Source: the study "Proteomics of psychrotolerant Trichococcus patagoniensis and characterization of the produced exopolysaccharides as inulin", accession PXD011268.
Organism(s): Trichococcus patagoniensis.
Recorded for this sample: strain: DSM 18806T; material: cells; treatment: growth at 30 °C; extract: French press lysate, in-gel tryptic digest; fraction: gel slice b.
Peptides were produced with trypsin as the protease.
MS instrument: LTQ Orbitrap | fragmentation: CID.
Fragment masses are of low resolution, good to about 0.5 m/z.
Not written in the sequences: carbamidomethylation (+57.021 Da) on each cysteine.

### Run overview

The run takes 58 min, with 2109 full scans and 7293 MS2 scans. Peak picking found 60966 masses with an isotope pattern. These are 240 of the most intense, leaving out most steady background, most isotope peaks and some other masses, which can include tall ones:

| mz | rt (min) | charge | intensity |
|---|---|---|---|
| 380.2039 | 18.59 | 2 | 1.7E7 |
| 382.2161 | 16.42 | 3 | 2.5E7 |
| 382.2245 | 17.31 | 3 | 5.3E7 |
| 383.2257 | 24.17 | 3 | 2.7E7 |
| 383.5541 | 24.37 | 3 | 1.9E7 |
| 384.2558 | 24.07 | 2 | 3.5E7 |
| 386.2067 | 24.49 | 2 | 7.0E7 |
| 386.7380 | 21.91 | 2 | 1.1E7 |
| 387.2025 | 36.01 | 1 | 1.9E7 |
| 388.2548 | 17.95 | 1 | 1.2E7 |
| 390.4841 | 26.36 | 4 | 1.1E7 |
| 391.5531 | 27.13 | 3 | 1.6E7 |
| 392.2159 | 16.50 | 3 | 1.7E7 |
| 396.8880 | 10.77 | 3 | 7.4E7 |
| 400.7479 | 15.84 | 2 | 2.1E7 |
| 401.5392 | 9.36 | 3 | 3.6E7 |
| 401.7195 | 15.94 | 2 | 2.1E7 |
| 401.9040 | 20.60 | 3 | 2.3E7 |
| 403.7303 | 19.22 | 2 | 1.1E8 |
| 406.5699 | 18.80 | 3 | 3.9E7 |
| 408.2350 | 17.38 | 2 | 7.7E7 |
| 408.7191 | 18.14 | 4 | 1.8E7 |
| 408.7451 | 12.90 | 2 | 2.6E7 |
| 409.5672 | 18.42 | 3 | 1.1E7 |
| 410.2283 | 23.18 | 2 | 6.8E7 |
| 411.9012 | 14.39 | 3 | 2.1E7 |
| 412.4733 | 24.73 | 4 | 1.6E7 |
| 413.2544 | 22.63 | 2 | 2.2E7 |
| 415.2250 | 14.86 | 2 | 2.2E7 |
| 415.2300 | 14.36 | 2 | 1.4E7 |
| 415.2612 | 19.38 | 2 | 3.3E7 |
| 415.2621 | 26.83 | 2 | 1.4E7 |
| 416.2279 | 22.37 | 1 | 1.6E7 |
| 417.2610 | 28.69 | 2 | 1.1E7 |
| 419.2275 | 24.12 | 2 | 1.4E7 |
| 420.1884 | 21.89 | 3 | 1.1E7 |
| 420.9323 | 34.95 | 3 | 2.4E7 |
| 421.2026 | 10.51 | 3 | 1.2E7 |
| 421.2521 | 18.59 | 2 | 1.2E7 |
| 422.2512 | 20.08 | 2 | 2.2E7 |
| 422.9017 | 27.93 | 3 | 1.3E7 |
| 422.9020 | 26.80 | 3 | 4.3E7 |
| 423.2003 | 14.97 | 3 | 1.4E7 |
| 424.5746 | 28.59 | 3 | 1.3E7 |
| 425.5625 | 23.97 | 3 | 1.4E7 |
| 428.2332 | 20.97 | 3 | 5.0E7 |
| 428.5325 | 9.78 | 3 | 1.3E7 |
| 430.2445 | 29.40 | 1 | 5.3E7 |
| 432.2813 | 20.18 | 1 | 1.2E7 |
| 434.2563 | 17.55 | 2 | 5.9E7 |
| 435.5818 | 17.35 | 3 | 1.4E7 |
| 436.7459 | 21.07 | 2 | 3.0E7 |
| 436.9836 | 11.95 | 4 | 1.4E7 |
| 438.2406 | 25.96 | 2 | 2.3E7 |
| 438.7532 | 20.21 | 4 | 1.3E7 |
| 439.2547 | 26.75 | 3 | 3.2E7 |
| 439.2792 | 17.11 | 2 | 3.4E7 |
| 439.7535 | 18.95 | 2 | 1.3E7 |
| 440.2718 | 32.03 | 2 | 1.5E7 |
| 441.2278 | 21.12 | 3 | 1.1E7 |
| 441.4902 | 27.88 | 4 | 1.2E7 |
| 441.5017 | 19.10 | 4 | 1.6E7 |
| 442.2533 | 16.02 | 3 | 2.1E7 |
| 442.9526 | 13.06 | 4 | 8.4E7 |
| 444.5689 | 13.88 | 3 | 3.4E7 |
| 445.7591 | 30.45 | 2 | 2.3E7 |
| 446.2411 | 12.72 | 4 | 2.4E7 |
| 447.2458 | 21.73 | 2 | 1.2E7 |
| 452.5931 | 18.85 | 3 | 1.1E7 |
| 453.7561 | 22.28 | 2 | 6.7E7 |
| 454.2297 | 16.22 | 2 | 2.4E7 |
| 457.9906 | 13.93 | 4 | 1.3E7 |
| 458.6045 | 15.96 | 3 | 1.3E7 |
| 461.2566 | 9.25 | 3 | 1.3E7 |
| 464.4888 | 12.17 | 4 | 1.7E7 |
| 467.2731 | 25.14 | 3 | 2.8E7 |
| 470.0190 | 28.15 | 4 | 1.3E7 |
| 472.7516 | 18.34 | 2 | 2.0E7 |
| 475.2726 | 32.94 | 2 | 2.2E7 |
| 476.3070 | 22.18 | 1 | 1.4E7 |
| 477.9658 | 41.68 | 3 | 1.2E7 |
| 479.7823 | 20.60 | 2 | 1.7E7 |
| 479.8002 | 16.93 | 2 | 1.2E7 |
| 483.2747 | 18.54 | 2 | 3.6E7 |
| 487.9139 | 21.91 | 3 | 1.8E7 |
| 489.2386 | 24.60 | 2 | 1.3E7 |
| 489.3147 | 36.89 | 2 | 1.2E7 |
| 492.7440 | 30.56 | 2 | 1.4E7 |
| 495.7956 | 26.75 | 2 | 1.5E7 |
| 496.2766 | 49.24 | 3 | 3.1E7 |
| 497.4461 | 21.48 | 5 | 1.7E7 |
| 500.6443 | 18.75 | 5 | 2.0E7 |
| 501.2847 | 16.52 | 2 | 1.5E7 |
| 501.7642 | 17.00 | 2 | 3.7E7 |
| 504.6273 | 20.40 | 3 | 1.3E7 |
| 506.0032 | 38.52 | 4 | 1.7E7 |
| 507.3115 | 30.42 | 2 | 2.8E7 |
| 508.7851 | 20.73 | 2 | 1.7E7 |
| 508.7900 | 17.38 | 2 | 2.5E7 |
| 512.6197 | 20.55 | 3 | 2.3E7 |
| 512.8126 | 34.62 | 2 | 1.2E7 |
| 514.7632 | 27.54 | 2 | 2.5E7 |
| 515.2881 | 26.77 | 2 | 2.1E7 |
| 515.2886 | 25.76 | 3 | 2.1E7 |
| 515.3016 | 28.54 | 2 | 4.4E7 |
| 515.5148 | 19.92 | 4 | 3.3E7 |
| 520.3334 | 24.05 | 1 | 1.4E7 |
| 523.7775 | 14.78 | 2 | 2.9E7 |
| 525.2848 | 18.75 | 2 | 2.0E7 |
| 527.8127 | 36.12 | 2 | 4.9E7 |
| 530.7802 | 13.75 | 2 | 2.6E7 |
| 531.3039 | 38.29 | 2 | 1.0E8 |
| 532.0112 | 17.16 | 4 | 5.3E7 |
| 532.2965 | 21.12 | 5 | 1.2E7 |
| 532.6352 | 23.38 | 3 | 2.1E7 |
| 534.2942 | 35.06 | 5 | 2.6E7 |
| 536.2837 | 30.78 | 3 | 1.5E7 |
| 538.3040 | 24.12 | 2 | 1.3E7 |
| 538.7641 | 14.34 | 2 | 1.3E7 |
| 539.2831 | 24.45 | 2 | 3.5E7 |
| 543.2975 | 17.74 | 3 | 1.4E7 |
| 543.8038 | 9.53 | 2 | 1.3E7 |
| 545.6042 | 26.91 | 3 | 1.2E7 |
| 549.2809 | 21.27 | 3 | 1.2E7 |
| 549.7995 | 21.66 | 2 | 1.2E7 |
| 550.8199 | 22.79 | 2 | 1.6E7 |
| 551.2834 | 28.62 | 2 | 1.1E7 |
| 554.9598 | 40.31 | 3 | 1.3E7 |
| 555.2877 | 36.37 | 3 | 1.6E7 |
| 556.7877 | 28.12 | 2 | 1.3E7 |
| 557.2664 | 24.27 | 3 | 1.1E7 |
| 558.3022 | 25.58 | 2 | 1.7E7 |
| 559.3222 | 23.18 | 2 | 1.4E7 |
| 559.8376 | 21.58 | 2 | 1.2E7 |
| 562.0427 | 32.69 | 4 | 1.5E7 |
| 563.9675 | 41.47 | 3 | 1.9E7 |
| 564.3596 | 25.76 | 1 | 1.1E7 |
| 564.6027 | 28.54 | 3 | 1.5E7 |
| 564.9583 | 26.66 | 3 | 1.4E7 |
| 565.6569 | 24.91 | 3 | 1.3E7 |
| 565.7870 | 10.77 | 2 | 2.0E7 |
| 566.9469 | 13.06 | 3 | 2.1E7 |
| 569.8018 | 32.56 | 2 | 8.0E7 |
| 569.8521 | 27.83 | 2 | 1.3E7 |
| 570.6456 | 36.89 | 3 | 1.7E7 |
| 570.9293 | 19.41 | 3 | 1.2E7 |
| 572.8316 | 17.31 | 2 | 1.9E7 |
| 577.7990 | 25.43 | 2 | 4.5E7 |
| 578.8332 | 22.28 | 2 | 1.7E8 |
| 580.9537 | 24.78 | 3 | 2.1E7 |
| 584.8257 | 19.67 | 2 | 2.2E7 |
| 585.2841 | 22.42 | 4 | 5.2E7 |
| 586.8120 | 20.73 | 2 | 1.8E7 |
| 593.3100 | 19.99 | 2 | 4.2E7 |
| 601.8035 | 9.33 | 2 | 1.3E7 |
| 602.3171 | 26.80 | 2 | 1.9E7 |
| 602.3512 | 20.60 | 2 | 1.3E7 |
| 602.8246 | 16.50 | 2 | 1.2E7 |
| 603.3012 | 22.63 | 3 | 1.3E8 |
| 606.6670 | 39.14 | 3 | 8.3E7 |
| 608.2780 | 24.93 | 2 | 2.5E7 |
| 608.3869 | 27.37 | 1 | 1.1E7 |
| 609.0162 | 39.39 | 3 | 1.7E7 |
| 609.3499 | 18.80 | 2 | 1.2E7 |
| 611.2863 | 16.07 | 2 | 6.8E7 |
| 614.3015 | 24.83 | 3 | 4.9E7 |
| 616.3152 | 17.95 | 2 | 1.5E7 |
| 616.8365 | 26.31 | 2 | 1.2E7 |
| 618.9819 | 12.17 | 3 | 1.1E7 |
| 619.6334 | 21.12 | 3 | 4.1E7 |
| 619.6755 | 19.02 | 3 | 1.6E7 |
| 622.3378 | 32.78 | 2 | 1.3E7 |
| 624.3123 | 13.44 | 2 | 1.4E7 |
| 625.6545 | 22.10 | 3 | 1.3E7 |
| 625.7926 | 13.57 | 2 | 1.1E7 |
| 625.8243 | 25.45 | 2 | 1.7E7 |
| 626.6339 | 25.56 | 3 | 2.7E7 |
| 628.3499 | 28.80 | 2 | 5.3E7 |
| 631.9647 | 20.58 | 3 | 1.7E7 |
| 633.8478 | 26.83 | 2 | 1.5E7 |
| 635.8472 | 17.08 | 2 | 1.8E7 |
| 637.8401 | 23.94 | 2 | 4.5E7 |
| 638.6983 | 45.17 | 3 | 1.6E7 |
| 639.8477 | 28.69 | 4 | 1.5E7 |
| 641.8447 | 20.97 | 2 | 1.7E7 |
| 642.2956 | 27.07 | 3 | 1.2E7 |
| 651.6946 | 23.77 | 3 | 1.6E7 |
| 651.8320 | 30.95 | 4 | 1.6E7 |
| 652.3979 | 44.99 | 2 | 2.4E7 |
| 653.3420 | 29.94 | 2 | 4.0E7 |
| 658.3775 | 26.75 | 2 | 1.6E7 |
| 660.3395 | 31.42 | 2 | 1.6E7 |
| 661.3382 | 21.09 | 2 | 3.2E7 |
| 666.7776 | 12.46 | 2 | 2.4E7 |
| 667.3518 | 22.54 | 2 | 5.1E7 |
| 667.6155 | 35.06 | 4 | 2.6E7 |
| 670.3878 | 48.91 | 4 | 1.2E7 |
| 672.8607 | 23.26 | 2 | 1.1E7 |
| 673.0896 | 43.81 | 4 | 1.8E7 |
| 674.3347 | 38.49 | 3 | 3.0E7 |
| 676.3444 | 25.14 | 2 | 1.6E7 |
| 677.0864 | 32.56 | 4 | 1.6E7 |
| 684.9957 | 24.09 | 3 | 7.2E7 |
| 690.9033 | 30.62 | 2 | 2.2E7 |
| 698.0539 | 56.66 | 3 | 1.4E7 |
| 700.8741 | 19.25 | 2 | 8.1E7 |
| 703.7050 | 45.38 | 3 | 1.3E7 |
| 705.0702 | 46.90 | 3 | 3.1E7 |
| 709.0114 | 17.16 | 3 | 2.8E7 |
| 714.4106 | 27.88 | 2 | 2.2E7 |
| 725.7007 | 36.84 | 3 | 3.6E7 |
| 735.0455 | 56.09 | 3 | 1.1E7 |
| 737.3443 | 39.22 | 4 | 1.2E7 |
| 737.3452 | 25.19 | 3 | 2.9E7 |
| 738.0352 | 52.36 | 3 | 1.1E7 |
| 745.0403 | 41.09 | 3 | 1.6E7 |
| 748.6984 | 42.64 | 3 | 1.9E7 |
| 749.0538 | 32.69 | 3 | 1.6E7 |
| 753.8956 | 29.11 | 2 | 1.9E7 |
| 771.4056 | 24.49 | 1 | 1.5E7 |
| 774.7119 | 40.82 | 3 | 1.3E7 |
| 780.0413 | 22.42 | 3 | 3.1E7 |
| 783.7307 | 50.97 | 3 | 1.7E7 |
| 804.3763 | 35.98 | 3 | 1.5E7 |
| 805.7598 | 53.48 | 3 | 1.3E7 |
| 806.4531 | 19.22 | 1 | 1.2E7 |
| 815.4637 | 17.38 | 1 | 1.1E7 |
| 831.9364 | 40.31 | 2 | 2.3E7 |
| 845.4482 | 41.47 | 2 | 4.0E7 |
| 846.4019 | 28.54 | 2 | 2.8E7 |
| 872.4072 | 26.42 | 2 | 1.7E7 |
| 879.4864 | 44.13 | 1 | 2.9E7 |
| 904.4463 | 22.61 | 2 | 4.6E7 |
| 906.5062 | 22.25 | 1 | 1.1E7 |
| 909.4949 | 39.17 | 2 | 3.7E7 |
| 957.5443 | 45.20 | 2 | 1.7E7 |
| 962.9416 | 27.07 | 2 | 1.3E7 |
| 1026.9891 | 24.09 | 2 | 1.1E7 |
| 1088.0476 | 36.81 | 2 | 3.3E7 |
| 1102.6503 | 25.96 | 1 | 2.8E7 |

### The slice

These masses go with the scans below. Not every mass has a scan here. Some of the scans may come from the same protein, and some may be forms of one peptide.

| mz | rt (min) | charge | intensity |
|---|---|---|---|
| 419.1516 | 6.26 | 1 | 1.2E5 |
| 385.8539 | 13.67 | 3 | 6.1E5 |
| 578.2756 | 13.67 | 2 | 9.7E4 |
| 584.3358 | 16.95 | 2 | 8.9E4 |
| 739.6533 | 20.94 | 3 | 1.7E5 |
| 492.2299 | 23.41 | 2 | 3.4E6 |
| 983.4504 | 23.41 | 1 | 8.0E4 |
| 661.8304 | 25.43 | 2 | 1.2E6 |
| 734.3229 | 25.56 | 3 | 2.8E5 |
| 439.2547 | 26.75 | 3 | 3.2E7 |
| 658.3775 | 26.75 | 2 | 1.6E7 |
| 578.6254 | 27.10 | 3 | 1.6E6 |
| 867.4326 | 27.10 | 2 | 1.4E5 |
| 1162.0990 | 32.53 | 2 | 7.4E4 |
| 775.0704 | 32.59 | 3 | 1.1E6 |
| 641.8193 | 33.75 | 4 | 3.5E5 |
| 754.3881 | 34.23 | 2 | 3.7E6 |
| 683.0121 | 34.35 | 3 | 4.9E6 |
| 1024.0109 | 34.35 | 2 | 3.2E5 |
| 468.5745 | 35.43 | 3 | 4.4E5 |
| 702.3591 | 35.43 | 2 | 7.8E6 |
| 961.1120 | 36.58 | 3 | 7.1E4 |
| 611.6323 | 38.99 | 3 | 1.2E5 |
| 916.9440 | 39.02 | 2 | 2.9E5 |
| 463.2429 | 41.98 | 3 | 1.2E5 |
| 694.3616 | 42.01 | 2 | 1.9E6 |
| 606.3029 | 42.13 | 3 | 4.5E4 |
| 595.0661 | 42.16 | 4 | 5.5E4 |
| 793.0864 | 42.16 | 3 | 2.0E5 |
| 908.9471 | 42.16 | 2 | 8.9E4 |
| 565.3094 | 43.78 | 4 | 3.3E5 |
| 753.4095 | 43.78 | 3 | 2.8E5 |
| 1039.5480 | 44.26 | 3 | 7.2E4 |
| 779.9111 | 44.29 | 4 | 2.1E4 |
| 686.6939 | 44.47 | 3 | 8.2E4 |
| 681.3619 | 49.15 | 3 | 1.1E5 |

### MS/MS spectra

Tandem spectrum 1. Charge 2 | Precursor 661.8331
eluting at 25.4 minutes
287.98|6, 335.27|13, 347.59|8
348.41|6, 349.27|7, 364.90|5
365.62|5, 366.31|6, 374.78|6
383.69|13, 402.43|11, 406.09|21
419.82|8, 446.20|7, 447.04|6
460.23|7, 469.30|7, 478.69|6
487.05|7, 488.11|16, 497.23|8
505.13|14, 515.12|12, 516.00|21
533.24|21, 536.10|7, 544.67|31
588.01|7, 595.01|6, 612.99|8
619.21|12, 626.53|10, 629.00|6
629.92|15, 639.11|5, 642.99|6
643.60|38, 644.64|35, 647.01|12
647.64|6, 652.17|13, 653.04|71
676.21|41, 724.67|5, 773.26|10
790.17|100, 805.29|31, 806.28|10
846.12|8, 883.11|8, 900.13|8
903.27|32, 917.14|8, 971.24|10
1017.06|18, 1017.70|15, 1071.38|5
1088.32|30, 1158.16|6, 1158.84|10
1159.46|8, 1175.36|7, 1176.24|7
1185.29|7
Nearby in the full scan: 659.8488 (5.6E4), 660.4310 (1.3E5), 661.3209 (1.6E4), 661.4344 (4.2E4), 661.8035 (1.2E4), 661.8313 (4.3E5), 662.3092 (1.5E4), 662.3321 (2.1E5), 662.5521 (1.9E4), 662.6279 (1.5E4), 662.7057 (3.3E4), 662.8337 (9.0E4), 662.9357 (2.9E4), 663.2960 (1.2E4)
First choice: FSANLNGNVAGMK (prob. 99%)
Assignments: y3 = 335.27 | y4 = 406.09 | y5 = 505.13 | y6 = 619.21 | y7 = 676.21 | y8 = 790.17 | y9 = 903.27 | y11 = 1088.32 | y11++ = 544.67 | y12 = 1175.36 | b4 = 419.82 | b5 = 533.24 | b6 = 647.01 | b9 = 917.14 | y5-H2O = 487.05 | y5-NH3 = 488.11 | y8-NH3 = 773.26 | y11-NH3 = 1071.38 | b3-H2O = 287.98 | b5-H2O = 515.12 | b5-NH3 = 516.00 | b10-NH3 = 971.24 | b12-NH3 = 1159.46 | parent-H2O++ = 653.04

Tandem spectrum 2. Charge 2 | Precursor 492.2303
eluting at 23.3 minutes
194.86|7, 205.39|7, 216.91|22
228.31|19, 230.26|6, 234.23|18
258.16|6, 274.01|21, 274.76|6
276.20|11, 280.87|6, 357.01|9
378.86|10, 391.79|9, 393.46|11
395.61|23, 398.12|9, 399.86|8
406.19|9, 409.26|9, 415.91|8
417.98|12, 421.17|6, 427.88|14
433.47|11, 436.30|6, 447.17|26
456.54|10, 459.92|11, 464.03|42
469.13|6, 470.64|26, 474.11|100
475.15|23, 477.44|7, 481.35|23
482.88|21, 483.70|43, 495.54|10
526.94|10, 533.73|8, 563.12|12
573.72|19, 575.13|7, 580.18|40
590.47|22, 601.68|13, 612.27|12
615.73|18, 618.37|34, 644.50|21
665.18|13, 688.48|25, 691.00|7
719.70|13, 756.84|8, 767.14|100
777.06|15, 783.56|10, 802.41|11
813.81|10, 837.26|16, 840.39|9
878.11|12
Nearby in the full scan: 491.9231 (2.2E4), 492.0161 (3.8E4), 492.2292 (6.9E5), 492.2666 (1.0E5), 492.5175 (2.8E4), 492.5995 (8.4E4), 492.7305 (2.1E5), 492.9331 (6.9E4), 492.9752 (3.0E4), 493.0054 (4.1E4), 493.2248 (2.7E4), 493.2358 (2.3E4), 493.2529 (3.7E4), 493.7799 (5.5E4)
First choice: SEGFGMEVK (prob. 90%)
Assignments: y5 = 563.12 | y7 = 767.14 | b2 = 216.91 | b3 = 274.01 | b4 = 421.17 | b8 = 837.26

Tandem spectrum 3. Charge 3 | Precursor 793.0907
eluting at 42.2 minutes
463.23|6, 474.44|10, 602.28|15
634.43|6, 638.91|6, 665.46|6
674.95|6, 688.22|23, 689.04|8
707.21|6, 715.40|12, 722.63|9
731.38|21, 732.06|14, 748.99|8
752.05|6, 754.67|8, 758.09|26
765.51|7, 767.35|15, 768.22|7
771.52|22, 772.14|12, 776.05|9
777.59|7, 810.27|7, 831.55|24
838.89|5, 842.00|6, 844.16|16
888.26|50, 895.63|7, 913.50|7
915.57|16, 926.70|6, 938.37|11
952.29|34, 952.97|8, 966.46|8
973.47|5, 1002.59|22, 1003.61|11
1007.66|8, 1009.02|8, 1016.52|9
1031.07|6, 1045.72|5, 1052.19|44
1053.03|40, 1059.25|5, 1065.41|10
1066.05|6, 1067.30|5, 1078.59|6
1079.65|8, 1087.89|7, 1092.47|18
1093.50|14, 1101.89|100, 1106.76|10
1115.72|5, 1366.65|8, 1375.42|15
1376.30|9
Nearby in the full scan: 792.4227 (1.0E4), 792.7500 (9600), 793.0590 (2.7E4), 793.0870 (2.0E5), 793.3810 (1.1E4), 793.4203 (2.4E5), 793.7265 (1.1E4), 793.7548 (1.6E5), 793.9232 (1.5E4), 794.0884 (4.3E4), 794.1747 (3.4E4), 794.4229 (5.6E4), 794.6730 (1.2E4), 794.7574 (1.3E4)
First choice: IALPKEYFQEGVSAEIQEAVR (prob. 90%)
Assignments: y4 = 474.44 | y5 = 602.28 | y6 = 715.40 | y8 = 915.57 | y9 = 1002.59 | b11++ = 638.91 | b14++ = 767.35 | b16++ = 888.26 | b17++ = 952.29 | b19++ = 1052.19 | b20++ = 1101.89 | b6-H2O = 634.43 | b12++ or y18-H2O+++ = 688.22 | b13++ or y19+++ = 732.06 | y9 M+1 = 1003.61

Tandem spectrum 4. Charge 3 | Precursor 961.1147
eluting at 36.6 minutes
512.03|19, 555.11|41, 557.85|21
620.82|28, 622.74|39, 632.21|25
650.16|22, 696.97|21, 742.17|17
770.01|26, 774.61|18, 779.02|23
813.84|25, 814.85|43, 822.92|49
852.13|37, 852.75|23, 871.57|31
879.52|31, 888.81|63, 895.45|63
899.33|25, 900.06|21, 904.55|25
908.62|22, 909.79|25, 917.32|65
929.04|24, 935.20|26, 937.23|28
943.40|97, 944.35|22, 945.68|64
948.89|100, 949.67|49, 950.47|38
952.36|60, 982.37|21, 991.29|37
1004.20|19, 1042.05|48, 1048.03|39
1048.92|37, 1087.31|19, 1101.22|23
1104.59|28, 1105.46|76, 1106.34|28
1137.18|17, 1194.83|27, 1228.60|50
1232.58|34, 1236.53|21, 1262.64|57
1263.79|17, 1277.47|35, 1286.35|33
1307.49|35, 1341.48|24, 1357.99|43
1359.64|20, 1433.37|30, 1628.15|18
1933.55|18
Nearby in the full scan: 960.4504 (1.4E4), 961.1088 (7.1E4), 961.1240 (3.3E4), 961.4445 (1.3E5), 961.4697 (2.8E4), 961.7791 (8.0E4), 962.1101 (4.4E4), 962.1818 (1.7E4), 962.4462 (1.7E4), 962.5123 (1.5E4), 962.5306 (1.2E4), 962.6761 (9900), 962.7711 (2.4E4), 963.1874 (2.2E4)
First choice: QAGAVNVGKLNMDEFAMGGSTENSYYK (prob. 90%)
Assignments: y7 = 904.55 | y8 = 991.29 | y10 = 1105.46 | y11 = 1236.53 | y12 = 1307.49 | y23++ = 1277.47 | y23+++ = 852.13 | y25++ = 1341.48 | b13++ = 650.16 | b17++ = 888.81 | b18++ = 917.32 | b19++ = 945.68 | b22++ = 1104.59 | b25++ = 1286.35 | y10-H2O = 1087.31 | b15-H2O++ = 779.02 | b18-H2O++ = 908.62 | y10 M+1 = 1106.34

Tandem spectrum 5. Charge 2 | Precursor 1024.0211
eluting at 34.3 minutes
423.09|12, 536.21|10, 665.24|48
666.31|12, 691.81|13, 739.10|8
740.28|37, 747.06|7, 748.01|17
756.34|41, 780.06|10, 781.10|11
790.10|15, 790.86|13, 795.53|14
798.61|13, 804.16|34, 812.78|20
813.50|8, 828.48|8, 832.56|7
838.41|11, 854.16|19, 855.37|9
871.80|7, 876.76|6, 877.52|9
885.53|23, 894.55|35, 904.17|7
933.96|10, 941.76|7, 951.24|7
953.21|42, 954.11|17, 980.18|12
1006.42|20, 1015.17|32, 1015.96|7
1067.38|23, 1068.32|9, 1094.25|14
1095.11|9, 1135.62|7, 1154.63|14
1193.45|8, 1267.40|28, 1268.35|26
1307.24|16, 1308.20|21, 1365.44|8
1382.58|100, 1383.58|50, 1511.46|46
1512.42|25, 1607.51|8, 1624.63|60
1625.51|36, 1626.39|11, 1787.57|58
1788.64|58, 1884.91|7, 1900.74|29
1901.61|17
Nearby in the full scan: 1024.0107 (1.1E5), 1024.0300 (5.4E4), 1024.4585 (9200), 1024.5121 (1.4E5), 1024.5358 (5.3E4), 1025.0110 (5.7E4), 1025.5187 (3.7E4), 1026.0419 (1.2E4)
First choice: YGYRAENVNSLDELYIK (prob. 99%)
Assignments: y3 = 423.09 | y4 = 536.21 | y5 = 665.24 | y6 = 780.06 | y8 = 980.18 | y9 = 1094.25 | y10 = 1193.45 | y14++ = 832.56 | b6 = 740.28 | b7 = 854.16 | b8 = 953.21 | b9 = 1067.38 | b11 = 1267.40 | b12 = 1382.58 | b12++ = 691.81 | b13 = 1511.46 | b13++ = 756.34 | b14 = 1624.63 | b14++ = 812.78 | b15 = 1787.57 | b15++ = 894.55 | b16 = 1900.74 | b12-NH3 = 1365.44 | b14-NH3 = 1607.51 | parent-H2O++ = 1015.17 | y5 M+1 = 666.31 | b8 M+1 = 954.11 | b9 M+1 = 1068.32 | y9 M+1 = 1095.11 | b11 M+1 = 1268.35 | b12 M+1 = 1383.58 | b13 M+1 = 1512.42 | b14 M+1 = 1625.51 | b15 M+1 = 1788.64 | b16 M+1 = 1901.61

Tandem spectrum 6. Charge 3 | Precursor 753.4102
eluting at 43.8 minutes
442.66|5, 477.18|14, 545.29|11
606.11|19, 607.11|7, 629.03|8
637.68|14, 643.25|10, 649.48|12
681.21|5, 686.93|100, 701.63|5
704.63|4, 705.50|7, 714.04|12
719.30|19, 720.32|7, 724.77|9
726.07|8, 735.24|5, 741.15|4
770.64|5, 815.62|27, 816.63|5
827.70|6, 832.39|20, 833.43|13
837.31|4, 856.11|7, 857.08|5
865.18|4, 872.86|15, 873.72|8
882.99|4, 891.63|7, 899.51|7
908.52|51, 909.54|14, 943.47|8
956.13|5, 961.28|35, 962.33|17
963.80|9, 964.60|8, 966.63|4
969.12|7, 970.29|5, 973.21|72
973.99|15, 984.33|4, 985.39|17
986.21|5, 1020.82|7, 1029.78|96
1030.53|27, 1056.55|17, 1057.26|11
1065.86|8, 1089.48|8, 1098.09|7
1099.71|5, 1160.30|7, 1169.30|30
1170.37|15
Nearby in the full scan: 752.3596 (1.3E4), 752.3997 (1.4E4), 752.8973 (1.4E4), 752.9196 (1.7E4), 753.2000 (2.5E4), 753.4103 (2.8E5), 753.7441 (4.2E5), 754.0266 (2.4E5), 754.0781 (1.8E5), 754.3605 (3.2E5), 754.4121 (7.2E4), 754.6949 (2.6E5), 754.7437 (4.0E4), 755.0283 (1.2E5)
First choice: SLLEADKVELAKELLESAGDK (prob. 99%)
Assignments: y5 = 477.18 | y6 = 606.11 | y7 = 719.30 | y8 = 832.39 | y9 = 961.28 | y10 = 1089.48 | y10++ = 545.29 | y12++ = 637.68 | y15++ = 815.62 | y16++ = 872.86 | y17++ = 908.52 | y18++ = 973.21 | y19++ = 1029.78 | y19+++ = 686.93 | b9 = 985.39 | b12++ = 649.48 | b13++ = 714.04 | b16++ = 891.63 | b20++ = 1056.55 | y6 M+1 = 607.11 | y7 M+1 = 720.32 | y8 M+1 = 833.43 | y9 M+1 = 962.33 | b9 M+1 = 986.21

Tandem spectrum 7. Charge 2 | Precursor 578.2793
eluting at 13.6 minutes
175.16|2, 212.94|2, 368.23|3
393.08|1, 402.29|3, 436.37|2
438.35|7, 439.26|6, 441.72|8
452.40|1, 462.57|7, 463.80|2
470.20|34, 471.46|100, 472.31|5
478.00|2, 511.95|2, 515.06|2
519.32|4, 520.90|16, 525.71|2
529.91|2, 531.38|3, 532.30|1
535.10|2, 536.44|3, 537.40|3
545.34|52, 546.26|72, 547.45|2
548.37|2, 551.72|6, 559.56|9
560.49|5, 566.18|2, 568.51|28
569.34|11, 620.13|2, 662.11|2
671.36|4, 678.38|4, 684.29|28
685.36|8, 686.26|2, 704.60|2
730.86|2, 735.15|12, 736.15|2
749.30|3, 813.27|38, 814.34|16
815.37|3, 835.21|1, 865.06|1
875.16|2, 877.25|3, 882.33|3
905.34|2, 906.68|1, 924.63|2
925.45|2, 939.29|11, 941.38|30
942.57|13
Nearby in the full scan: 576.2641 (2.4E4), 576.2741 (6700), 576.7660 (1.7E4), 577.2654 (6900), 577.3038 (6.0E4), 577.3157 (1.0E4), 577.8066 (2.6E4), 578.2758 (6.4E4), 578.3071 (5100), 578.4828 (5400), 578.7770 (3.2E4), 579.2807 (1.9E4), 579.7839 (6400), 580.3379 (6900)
First choice: SEGFGM(ox)EVKR (prob. 90%)
Assignments: y1 = 175.16 | y3 = 402.29 | y4 = 531.38 | y5 = 678.38 | y6 = 735.15 | y6++ = 368.23 | y7 = 882.33 | y7++ = 441.72 | y8 = 939.29 | y8++ = 470.20

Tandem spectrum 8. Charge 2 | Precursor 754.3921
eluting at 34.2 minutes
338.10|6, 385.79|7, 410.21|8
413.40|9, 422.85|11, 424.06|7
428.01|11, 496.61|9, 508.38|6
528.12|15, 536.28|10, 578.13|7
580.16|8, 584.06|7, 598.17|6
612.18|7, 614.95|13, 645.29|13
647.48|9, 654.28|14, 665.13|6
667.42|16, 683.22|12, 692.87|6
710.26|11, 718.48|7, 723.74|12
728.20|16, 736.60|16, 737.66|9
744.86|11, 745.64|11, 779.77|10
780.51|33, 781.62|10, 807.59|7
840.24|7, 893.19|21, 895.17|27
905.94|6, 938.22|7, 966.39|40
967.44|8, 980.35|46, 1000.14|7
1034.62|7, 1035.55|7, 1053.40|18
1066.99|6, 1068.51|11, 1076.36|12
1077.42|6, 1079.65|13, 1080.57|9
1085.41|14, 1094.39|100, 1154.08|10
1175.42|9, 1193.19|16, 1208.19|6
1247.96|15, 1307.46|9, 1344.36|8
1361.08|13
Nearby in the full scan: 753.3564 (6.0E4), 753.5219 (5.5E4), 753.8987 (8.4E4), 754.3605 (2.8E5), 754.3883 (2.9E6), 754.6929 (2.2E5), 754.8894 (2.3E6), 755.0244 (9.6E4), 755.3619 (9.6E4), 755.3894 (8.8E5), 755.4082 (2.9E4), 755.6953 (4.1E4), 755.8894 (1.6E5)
Relative to scan 5, this peptide measures about 539.26 Da lighter. Recurring here: scan 5's y3, y4, y5, y6, y8 and y9. Moved by the same mass: that scan's b9 to 528.12 (b5 here), b11 to 728.20 (b7 here), b14 to 1085.41 (b10 here).
First choice: AENVNSLDELYIK (prob. 99%)
Assignments: y3 = 422.85 | y4 = 536.28 | y5 = 665.13 | y6 = 780.51 | y7 = 893.19 | y8 = 980.35 | y9 = 1094.39 | y11 = 1307.46 | y11++ = 654.28 | b5 = 528.12 | b6 = 614.95 | b7 = 728.20 | b10 = 1085.41 | y9-H2O = 1076.36 | y10-H2O = 1175.42 | b6-NH3 = 598.17 | b7-H2O = 710.26 | b12-NH3 = 1344.36 | y6 M+1 = 781.62

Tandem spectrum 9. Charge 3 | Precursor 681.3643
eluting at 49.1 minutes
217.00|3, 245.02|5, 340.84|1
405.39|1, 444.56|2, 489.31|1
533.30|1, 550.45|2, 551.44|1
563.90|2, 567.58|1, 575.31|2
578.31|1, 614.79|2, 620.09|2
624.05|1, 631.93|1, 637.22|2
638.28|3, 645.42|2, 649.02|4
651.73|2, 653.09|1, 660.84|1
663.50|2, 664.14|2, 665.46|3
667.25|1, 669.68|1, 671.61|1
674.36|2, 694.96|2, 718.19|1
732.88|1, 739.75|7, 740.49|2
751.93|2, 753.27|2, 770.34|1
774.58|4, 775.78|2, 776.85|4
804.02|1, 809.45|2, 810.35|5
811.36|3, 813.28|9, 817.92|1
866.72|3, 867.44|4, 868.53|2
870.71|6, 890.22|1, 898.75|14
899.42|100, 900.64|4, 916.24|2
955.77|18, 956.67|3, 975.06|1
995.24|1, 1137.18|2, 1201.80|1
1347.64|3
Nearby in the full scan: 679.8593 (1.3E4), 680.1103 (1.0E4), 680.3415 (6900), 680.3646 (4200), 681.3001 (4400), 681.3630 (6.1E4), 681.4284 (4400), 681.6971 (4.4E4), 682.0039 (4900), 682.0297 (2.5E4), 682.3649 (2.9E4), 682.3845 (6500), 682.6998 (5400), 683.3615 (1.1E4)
First choice: MLGDFMPIYDATVVTKLK (prob. 99%)
Assignments: y12 = 1347.64 | y13++ = 739.75 | y14++ = 813.28 | y16++ = 899.42 | y17++ = 955.77 | b2 = 245.02 | y12-H2O++ = 665.46 | a2 = 217.00

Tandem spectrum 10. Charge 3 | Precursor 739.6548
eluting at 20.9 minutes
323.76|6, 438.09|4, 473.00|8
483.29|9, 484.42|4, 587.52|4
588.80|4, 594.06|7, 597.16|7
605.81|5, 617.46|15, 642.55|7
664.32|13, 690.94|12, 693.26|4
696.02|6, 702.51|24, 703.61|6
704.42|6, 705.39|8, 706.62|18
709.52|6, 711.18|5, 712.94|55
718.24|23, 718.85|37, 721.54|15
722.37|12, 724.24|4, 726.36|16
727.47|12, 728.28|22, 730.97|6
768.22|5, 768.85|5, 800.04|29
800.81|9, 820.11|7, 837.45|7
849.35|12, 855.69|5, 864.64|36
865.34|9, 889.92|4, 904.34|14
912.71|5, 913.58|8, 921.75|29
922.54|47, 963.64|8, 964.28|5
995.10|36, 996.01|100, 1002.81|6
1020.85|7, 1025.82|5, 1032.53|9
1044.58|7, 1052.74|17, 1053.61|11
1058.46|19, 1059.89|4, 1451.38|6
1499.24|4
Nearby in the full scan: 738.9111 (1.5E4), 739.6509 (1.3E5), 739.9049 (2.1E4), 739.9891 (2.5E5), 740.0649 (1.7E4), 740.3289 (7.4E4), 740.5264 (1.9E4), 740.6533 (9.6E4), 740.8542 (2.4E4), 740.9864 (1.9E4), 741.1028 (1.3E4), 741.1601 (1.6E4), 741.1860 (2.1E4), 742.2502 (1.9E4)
First choice: LNM(ox)DEFAM(ox)GGSTENSYYKK (prob. 99%)
Assignments: y3 = 438.09 | y8 = 1032.53 | y10++ = 588.80 | y11++ = 617.46 | y12++ = 690.94 | y13++ = 726.36 | y15++ = 864.64 | y16++ = 921.75 | y17++ = 995.10 | y17+++ = 664.32 | y18++ = 1052.74 | b7 = 837.45 | y14++ or b15-H2O++ = 800.04

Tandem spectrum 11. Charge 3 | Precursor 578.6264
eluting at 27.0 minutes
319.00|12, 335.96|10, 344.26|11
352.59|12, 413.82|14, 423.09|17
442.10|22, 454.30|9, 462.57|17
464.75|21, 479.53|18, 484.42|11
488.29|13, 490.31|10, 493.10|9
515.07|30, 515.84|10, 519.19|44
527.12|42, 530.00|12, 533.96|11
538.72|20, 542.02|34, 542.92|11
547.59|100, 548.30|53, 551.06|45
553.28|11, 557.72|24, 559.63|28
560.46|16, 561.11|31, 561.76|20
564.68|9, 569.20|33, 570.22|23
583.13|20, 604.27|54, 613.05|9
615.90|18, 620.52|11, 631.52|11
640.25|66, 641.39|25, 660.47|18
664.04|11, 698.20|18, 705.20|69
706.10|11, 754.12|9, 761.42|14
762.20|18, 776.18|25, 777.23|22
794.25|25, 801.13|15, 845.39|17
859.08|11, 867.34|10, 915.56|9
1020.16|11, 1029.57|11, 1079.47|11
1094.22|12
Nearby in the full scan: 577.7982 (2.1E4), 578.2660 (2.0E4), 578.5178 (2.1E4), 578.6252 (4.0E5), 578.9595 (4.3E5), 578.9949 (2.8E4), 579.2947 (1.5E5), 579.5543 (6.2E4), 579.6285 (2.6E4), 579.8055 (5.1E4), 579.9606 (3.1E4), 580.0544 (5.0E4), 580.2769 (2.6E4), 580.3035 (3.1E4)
First choice: ADKVLIGGGM(ox)AYTFM(ox)K (prob. 99%)
Assignments: y4 = 542.02 | y5 = 705.20 | y6 = 776.18 | y9++ = 519.19 | y10 = 1094.22 | y10++ = 547.59 | y11++ = 604.27 | b5 = 527.12 | b6 = 640.25 | b10++ = 479.53 | b11++ = 515.07 | y3-H2O = 423.09 | b15++ or b9-NH3 = 794.25 | y4 M+1 = 542.92 | b6 M+1 = 641.39 | y5 M+1 = 706.10

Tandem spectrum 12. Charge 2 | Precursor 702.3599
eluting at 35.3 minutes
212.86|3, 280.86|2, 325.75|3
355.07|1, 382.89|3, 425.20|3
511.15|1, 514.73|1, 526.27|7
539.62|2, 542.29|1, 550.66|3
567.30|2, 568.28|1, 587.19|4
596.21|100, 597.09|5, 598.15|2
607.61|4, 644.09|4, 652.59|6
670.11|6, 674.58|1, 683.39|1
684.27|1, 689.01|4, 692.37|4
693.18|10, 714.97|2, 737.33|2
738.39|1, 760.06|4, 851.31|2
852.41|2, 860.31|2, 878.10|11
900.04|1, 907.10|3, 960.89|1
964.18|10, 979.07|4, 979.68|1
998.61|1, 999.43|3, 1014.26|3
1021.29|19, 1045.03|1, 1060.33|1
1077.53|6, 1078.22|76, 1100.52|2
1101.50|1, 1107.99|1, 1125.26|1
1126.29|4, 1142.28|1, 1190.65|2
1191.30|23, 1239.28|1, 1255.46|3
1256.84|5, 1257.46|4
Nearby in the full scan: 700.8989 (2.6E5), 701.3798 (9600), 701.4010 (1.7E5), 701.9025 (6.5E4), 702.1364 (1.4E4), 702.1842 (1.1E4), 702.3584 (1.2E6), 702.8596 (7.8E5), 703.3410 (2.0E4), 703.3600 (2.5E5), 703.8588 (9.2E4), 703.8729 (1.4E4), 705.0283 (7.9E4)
First choice: VLIGGGM(ox)AYTFMK (prob. 99%)
Assignments: y3 = 425.20 | y4 = 526.27 | y5 = 689.01 | y6 = 760.06 | y7 = 907.10 | y8 = 964.18 | y9 = 1021.29 | y10 = 1078.22 | y10++ = 539.62 | y11 = 1191.30 | y11++ = 596.21 | y12++ = 652.59 | b2 = 212.86 | b4 = 382.89 | b7 = 644.09 | b8 = 714.97 | b9 = 878.10 | b10 = 979.07 | b11 = 1126.29 | b12 = 1257.46 | b9-H2O = 860.31 | parent-H2O++ = 693.18

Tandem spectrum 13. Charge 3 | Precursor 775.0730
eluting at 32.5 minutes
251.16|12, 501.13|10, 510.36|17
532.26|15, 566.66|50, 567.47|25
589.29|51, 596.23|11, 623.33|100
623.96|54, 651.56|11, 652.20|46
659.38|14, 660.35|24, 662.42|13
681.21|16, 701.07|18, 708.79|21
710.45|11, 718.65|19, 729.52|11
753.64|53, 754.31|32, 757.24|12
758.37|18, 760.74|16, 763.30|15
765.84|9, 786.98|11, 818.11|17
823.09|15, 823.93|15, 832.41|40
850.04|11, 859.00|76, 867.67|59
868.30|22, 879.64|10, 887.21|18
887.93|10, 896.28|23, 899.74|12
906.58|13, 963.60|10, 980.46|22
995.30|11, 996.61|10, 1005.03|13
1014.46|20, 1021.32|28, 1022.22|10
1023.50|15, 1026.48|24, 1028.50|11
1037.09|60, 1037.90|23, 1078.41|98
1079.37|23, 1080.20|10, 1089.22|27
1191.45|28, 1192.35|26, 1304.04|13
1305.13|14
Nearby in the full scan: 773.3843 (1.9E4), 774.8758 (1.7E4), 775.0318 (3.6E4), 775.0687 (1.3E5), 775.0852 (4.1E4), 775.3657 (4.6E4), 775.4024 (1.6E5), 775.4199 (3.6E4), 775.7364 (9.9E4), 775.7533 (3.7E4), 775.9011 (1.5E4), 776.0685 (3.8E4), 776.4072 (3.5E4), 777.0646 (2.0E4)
Compared with scan 12, this peptide measures about 919.49 Da heavier. The peaks in common include that scan's y9, y10, y11 and y11++.
First choice: HLLNKADKVLIGGGM(ox)AYTFMK (prob. 90%)
Assignments: y9 = 1021.32 | y10 = 1078.41 | y11 = 1191.45 | y11++ = 596.23 | y18++ = 980.46 | y19++ = 1037.09 | y20+++ = 729.52 | b2 = 251.16 | b9++ = 510.36 | b10++ = 566.66 | b11++ = 623.33 | b12++ = 652.20 | b14++ = 708.79 | b16++ = 818.11 | b17++ = 899.74 | b19++ = 1023.50 | b20++ = 1089.22 | b5-NH3 = 589.29 | b6-H2O = 659.38 | b6-NH3 = 660.35 | y9 M+1 = 1022.22 | y10 M+1 = 1079.37 | y11 M+1 = 1192.35

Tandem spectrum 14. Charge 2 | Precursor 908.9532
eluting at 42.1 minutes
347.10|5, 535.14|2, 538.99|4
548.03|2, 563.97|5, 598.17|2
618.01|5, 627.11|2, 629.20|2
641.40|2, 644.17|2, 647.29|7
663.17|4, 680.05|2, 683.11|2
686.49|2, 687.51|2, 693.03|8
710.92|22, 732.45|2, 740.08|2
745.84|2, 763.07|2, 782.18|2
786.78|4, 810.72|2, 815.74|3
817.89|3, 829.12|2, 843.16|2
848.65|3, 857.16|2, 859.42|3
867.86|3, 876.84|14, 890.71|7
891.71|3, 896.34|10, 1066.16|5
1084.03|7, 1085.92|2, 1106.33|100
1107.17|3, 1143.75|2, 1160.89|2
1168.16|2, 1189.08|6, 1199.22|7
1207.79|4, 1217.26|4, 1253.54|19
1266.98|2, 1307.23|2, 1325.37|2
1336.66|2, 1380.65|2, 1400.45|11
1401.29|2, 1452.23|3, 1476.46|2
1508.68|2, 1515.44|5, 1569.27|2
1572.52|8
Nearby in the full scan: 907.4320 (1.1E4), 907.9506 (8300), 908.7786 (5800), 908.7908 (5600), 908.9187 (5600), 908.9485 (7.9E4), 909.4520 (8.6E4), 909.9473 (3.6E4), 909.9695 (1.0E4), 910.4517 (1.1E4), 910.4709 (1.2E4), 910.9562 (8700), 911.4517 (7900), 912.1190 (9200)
Compared with scan 9, the neutral mass is about 225.18 Da lighter. Shifted by that mass, divided by the ion's charge: scan 9's y13++ to 627.11 (y11++ here), y16++ to 786.78 (y14++ here), y17++ to 843.16 (y15++ here).
First choice: MLGDFM(ox)PIYDATVVTK (prob. 99%)
Assignments: y3 = 347.10 | y6 = 618.01 | y8 = 896.34 | y10 = 1106.33 | y11 = 1253.54 | y11++ = 627.11 | y12 = 1400.45 | y13 = 1515.44 | y14 = 1572.52 | y14++ = 786.78 | y15++ = 843.16 | b5 = 563.97 | b6 = 710.92 | b10 = 1199.22 | b6-H2O = 693.03 | b9-H2O = 1066.16 | a6 = 683.11 | y10 M+1 = 1107.17 | y12 M+1 = 1401.29

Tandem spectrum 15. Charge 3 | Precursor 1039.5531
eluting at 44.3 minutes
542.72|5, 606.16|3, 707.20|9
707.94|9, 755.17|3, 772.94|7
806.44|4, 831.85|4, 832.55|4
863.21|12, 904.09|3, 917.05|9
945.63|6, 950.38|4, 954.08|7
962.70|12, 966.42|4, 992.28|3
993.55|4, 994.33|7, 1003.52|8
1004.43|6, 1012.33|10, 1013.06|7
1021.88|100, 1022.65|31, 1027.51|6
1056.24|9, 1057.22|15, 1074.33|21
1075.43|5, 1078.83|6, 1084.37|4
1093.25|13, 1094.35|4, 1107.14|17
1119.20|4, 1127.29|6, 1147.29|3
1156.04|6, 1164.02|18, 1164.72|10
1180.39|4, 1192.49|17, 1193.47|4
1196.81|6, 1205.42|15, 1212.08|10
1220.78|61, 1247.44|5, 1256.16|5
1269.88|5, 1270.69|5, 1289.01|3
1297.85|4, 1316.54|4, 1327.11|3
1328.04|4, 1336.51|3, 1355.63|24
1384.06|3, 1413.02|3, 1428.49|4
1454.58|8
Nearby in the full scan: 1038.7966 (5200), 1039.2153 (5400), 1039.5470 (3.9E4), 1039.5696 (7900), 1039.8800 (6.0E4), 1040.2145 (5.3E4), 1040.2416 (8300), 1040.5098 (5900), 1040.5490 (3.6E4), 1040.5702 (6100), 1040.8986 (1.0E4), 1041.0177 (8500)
First choice: GYADGNVLNGIPLGIKDNIVTEGVTTTAASR (prob. 99%)
Assignments: y6 = 606.16 | y7 = 707.20 | y9 = 863.21 | y10 = 992.28 | y11 = 1093.25 | y12 = 1192.49 | y16++ = 831.85 | y18++ = 917.05 | y20++ = 1021.88 | y22++ = 1107.14 | y23++ = 1164.02 | y24++ = 1220.78 | y26++ = 1327.11 | y27++ = 1355.63 | y28++ = 1413.02 | b11 = 1074.33 | b15 = 1454.58 | b19++ = 962.70 | b20++ = 1012.33 | b24++ = 1205.42 | b25++ = 1256.16 | b20-H2O++ = 1003.52 | y24-NH3++ or y24-H2O++ = 1212.08 | y11 M+1 = 1094.35 | y12 M+1 = 1193.47

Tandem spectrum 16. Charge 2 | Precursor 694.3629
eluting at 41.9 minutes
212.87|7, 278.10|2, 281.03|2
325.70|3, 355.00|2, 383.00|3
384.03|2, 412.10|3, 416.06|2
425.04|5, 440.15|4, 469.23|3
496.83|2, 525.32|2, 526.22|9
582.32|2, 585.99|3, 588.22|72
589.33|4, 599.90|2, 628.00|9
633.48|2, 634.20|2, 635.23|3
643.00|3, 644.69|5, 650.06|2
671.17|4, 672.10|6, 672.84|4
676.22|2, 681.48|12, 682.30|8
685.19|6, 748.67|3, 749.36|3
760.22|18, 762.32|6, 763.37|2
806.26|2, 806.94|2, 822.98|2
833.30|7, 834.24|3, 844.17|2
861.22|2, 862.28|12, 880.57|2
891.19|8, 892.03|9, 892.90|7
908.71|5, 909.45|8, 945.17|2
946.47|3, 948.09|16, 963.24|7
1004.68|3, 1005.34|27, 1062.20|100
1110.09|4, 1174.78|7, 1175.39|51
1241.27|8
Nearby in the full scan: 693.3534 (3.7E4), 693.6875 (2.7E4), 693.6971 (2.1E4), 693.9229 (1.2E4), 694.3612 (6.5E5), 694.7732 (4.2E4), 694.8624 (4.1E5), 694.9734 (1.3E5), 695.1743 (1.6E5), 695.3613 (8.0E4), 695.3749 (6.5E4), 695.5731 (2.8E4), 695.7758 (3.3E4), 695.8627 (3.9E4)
Against scan 12, this peptide measures about 15.99 Da lighter. Recurring here: scan 12's b2, b4, y3, y4 and y6. Moved by the same mass: scan 12's b7 to 628.00, b9 to 862.28, b10 to 963.24, b12 to 1241.27, y7 to 891.19.
First choice: VLIGGGMAYTFMK (prob. 99%)
Assignments: y2 = 278.10 | y3 = 425.04 | y4 = 526.22 | y6 = 760.22 | y7 = 891.19 | y8 = 948.09 | y9 = 1005.34 | y10 = 1062.20 | y11 = 1175.39 | y11++ = 588.22 | y12++ = 644.69 | b2 = 212.87 | b4 = 383.00 | b5 = 440.15 | b7 = 628.00 | b9 = 862.28 | b10 = 963.24 | b12 = 1241.27 | y5-NH3 = 672.10 | b9-H2O = 844.17 | b10-H2O = 945.17 | a5 = 412.10 | parent-H2O++ = 685.19

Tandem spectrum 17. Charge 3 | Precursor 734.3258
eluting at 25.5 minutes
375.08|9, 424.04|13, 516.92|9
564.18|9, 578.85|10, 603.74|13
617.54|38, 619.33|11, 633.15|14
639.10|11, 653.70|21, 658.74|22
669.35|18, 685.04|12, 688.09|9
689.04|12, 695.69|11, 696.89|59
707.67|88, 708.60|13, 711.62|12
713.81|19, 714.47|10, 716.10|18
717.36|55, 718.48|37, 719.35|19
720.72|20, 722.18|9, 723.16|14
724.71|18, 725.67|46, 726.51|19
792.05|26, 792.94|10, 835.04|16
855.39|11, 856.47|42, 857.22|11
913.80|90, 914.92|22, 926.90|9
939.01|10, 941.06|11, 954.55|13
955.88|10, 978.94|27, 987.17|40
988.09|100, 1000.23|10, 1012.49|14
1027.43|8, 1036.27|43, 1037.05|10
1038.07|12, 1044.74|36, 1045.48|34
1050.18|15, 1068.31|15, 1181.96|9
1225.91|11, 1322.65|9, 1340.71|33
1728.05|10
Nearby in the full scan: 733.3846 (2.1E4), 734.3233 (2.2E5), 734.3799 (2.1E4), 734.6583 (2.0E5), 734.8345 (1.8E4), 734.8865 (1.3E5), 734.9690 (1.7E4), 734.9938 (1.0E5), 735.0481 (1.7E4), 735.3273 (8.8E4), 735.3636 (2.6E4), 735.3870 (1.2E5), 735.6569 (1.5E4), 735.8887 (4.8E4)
Relative to scan 10, this peptide measures about 15.99 Da lighter. Shared peaks include scan 10's y11++. Shifted by that mass, divided by the ion's charge: that scan's y15++ to 856.47, y16++ to 913.80, y17++ to 987.17, y17+++ to 658.74, y18++ to 1044.74.
First choice: LNM(ox)DEFAMGGSTENSYYKK (prob. 99%)
Assignments: y8++ = 516.92 | y11++ = 617.54 | y15++ = 856.47 | y16++ = 913.80 | y17++ = 987.17 | y17+++ = 658.74 | y18++ = 1044.74 | y18+++ = 696.89 | b3 = 375.08 | b5 = 619.33 | y14++ or b15-H2O++ = 792.05

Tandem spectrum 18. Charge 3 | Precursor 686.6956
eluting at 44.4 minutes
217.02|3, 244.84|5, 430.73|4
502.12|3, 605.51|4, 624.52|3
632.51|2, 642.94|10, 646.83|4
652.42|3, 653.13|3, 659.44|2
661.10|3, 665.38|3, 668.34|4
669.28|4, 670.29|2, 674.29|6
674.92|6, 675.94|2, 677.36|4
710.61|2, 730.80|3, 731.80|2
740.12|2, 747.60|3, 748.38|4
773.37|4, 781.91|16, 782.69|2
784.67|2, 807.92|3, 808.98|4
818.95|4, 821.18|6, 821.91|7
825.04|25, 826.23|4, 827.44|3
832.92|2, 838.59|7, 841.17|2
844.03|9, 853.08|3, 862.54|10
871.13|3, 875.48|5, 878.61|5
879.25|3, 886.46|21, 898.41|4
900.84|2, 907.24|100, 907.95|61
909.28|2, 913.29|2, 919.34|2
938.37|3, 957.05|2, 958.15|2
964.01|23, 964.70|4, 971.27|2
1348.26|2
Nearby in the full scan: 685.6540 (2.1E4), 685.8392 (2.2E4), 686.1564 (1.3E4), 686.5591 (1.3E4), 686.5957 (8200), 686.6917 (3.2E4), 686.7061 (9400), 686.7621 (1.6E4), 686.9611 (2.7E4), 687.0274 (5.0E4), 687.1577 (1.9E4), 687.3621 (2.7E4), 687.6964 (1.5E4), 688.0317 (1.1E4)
First choice: MLGDFM(ox)PIYDATVVTKLK (prob. 90%)
Assignments: y15++ = 879.25 | y16++ = 907.24 | y17++ = 964.01 | y17+++ = 642.94

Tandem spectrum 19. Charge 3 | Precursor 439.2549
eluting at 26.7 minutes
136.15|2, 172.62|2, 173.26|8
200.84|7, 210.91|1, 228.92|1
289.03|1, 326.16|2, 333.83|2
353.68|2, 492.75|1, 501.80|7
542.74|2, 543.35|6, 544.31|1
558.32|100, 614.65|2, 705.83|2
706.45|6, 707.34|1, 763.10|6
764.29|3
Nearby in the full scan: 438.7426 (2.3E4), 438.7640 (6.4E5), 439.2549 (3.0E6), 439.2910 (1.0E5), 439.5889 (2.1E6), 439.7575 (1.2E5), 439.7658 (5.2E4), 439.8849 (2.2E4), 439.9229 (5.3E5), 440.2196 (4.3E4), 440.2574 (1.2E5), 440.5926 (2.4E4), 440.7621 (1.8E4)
First choice: SLLEADKVELAK (prob. 90%)
Assignments: y9++ = 501.80 | y10++ = 558.32 | a2 = 173.26

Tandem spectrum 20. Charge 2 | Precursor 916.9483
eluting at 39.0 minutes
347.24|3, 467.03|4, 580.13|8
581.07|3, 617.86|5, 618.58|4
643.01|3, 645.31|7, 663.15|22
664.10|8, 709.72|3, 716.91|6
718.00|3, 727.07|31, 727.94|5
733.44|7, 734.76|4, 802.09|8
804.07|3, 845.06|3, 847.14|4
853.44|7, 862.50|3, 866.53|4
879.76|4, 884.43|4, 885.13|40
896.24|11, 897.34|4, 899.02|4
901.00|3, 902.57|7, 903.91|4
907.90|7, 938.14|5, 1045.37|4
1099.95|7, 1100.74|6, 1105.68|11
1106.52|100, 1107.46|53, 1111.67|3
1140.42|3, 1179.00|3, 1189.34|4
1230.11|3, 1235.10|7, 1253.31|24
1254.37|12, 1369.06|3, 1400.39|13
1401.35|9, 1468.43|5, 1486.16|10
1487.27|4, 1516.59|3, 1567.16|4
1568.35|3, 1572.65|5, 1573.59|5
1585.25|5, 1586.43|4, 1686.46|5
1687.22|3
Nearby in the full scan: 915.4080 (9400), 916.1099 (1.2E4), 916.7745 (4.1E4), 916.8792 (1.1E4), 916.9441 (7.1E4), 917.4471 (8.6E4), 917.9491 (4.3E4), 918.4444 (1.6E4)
Compared with scan 14, the neutral mass is about 15.99 Da heavier. Recurring here: that scan's y3, y8, y10, y11, y12 and y14. Shifted by that mass: scan 14's b5 to 580.13, b6 to 727.07.
First choice: M(ox)LGDFM(ox)PIYDATVVTK (prob. 99%)
Assignments: y3 = 347.24 | y7 = 733.44 | y8 = 896.24 | y10 = 1106.52 | y11 = 1253.31 | y12 = 1400.39 | y14 = 1572.65 | b5 = 580.13 | b6 = 727.07 | b13-H2O = 1468.43 | parent-H2O++ = 907.90 | b5 M+1 = 581.07 | b6 M+1 = 727.94 | y8 M+1 = 897.34 | y10 M+1 = 1107.46 | y11 M+1 = 1254.37 | y12 M+1 = 1401.35 | y14 M+1 = 1573.59

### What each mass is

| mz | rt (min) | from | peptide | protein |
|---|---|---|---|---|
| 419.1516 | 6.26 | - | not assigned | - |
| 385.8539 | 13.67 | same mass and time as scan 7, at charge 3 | SEGFGM(ox)EVKR | gatA |
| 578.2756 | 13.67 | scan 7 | SEGFGM(ox)EVKR | gatA |
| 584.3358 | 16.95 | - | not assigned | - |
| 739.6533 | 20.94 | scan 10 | LNM(ox)DEFAM(ox)GGSTENSYYKK | gatA |
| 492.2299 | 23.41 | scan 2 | SEGFGMEVK | gatA |
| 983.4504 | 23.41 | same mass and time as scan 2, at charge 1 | SEGFGMEVK | gatA |
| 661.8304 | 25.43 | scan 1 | FSANLNGNVAGMK | gatA |
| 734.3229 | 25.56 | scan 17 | LNM(ox)DEFAMGGSTENSYYKK | gatA |
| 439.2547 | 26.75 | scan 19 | SLLEADKVELAK | pgk |
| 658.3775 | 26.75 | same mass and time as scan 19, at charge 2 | SLLEADKVELAK | pgk |
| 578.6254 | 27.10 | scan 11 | ADKVLIGGGM(ox)AYTFM(ox)K | pgk |
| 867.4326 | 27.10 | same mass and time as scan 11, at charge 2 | ADKVLIGGGM(ox)AYTFM(ox)K | pgk |
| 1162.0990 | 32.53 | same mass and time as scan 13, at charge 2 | HLLNKADKVLIGGGM(ox)AYTFMK | pgk |
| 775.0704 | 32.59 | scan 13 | HLLNKADKVLIGGGM(ox)AYTFMK | pgk |
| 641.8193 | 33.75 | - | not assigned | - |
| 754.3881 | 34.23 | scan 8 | AENVNSLDELYIK | gatA |
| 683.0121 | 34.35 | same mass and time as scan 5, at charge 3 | YGYRAENVNSLDELYIK | gatA |
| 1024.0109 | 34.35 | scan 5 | YGYRAENVNSLDELYIK | gatA |
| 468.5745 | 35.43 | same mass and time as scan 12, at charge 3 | VLIGGGM(ox)AYTFMK | pgk |
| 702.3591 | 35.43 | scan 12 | VLIGGGM(ox)AYTFMK | pgk |
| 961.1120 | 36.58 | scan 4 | QAGAVNVGKLNMDEFAMGGSTENSYYK | gatA |
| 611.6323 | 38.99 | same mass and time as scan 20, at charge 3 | M(ox)LGDFM(ox)PIYDATVVTK | gatA |
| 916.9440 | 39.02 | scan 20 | M(ox)LGDFM(ox)PIYDATVVTK | gatA |
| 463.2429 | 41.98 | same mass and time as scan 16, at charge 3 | VLIGGGMAYTFMK | pgk |
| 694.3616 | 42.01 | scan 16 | VLIGGGMAYTFMK | pgk |
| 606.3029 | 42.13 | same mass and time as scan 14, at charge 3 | MLGDFM(ox)PIYDATVVTK | gatA |
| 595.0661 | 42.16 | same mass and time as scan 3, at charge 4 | IALPKEYFQEGVSAEIQEAVR | gatA |
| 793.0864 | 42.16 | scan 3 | IALPKEYFQEGVSAEIQEAVR | gatA |
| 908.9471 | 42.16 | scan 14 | MLGDFM(ox)PIYDATVVTK | gatA |
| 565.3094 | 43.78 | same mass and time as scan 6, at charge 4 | SLLEADKVELAKELLESAGDK | pgk |
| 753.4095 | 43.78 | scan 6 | SLLEADKVELAKELLESAGDK | pgk |
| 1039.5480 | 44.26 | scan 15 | GYADGNVLNGIPLGIKDNIVTEGVTTTAASR | gatA |
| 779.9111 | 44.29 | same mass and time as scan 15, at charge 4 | GYADGNVLNGIPLGIKDNIVTEGVTTTAASR | gatA |
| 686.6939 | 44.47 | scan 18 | MLGDFM(ox)PIYDATVVTKLK | gatA |
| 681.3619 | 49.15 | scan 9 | MLGDFMPIYDATVVTKLK | gatA |

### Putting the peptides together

- Scans 1, 2, 3, 4, 5, 7, 8, 9, 10, 14, 15, 17, 18 and 20: 11 peptides of Glutamyl-tRNA(Gln) amidotransferase subunit A (gatA, A0A2T5IMB0). These scans cover residues 62-138, 246-279, 327-343 and 346-355 of its 484 residues.
- Scans 6, 11, 12, 13, 16 and 19: 5 peptides of Phosphoglycerate kinase (pgk, A0A2T5IN96). These scans cover residues 212-232 and 241-261 of its 396 residues.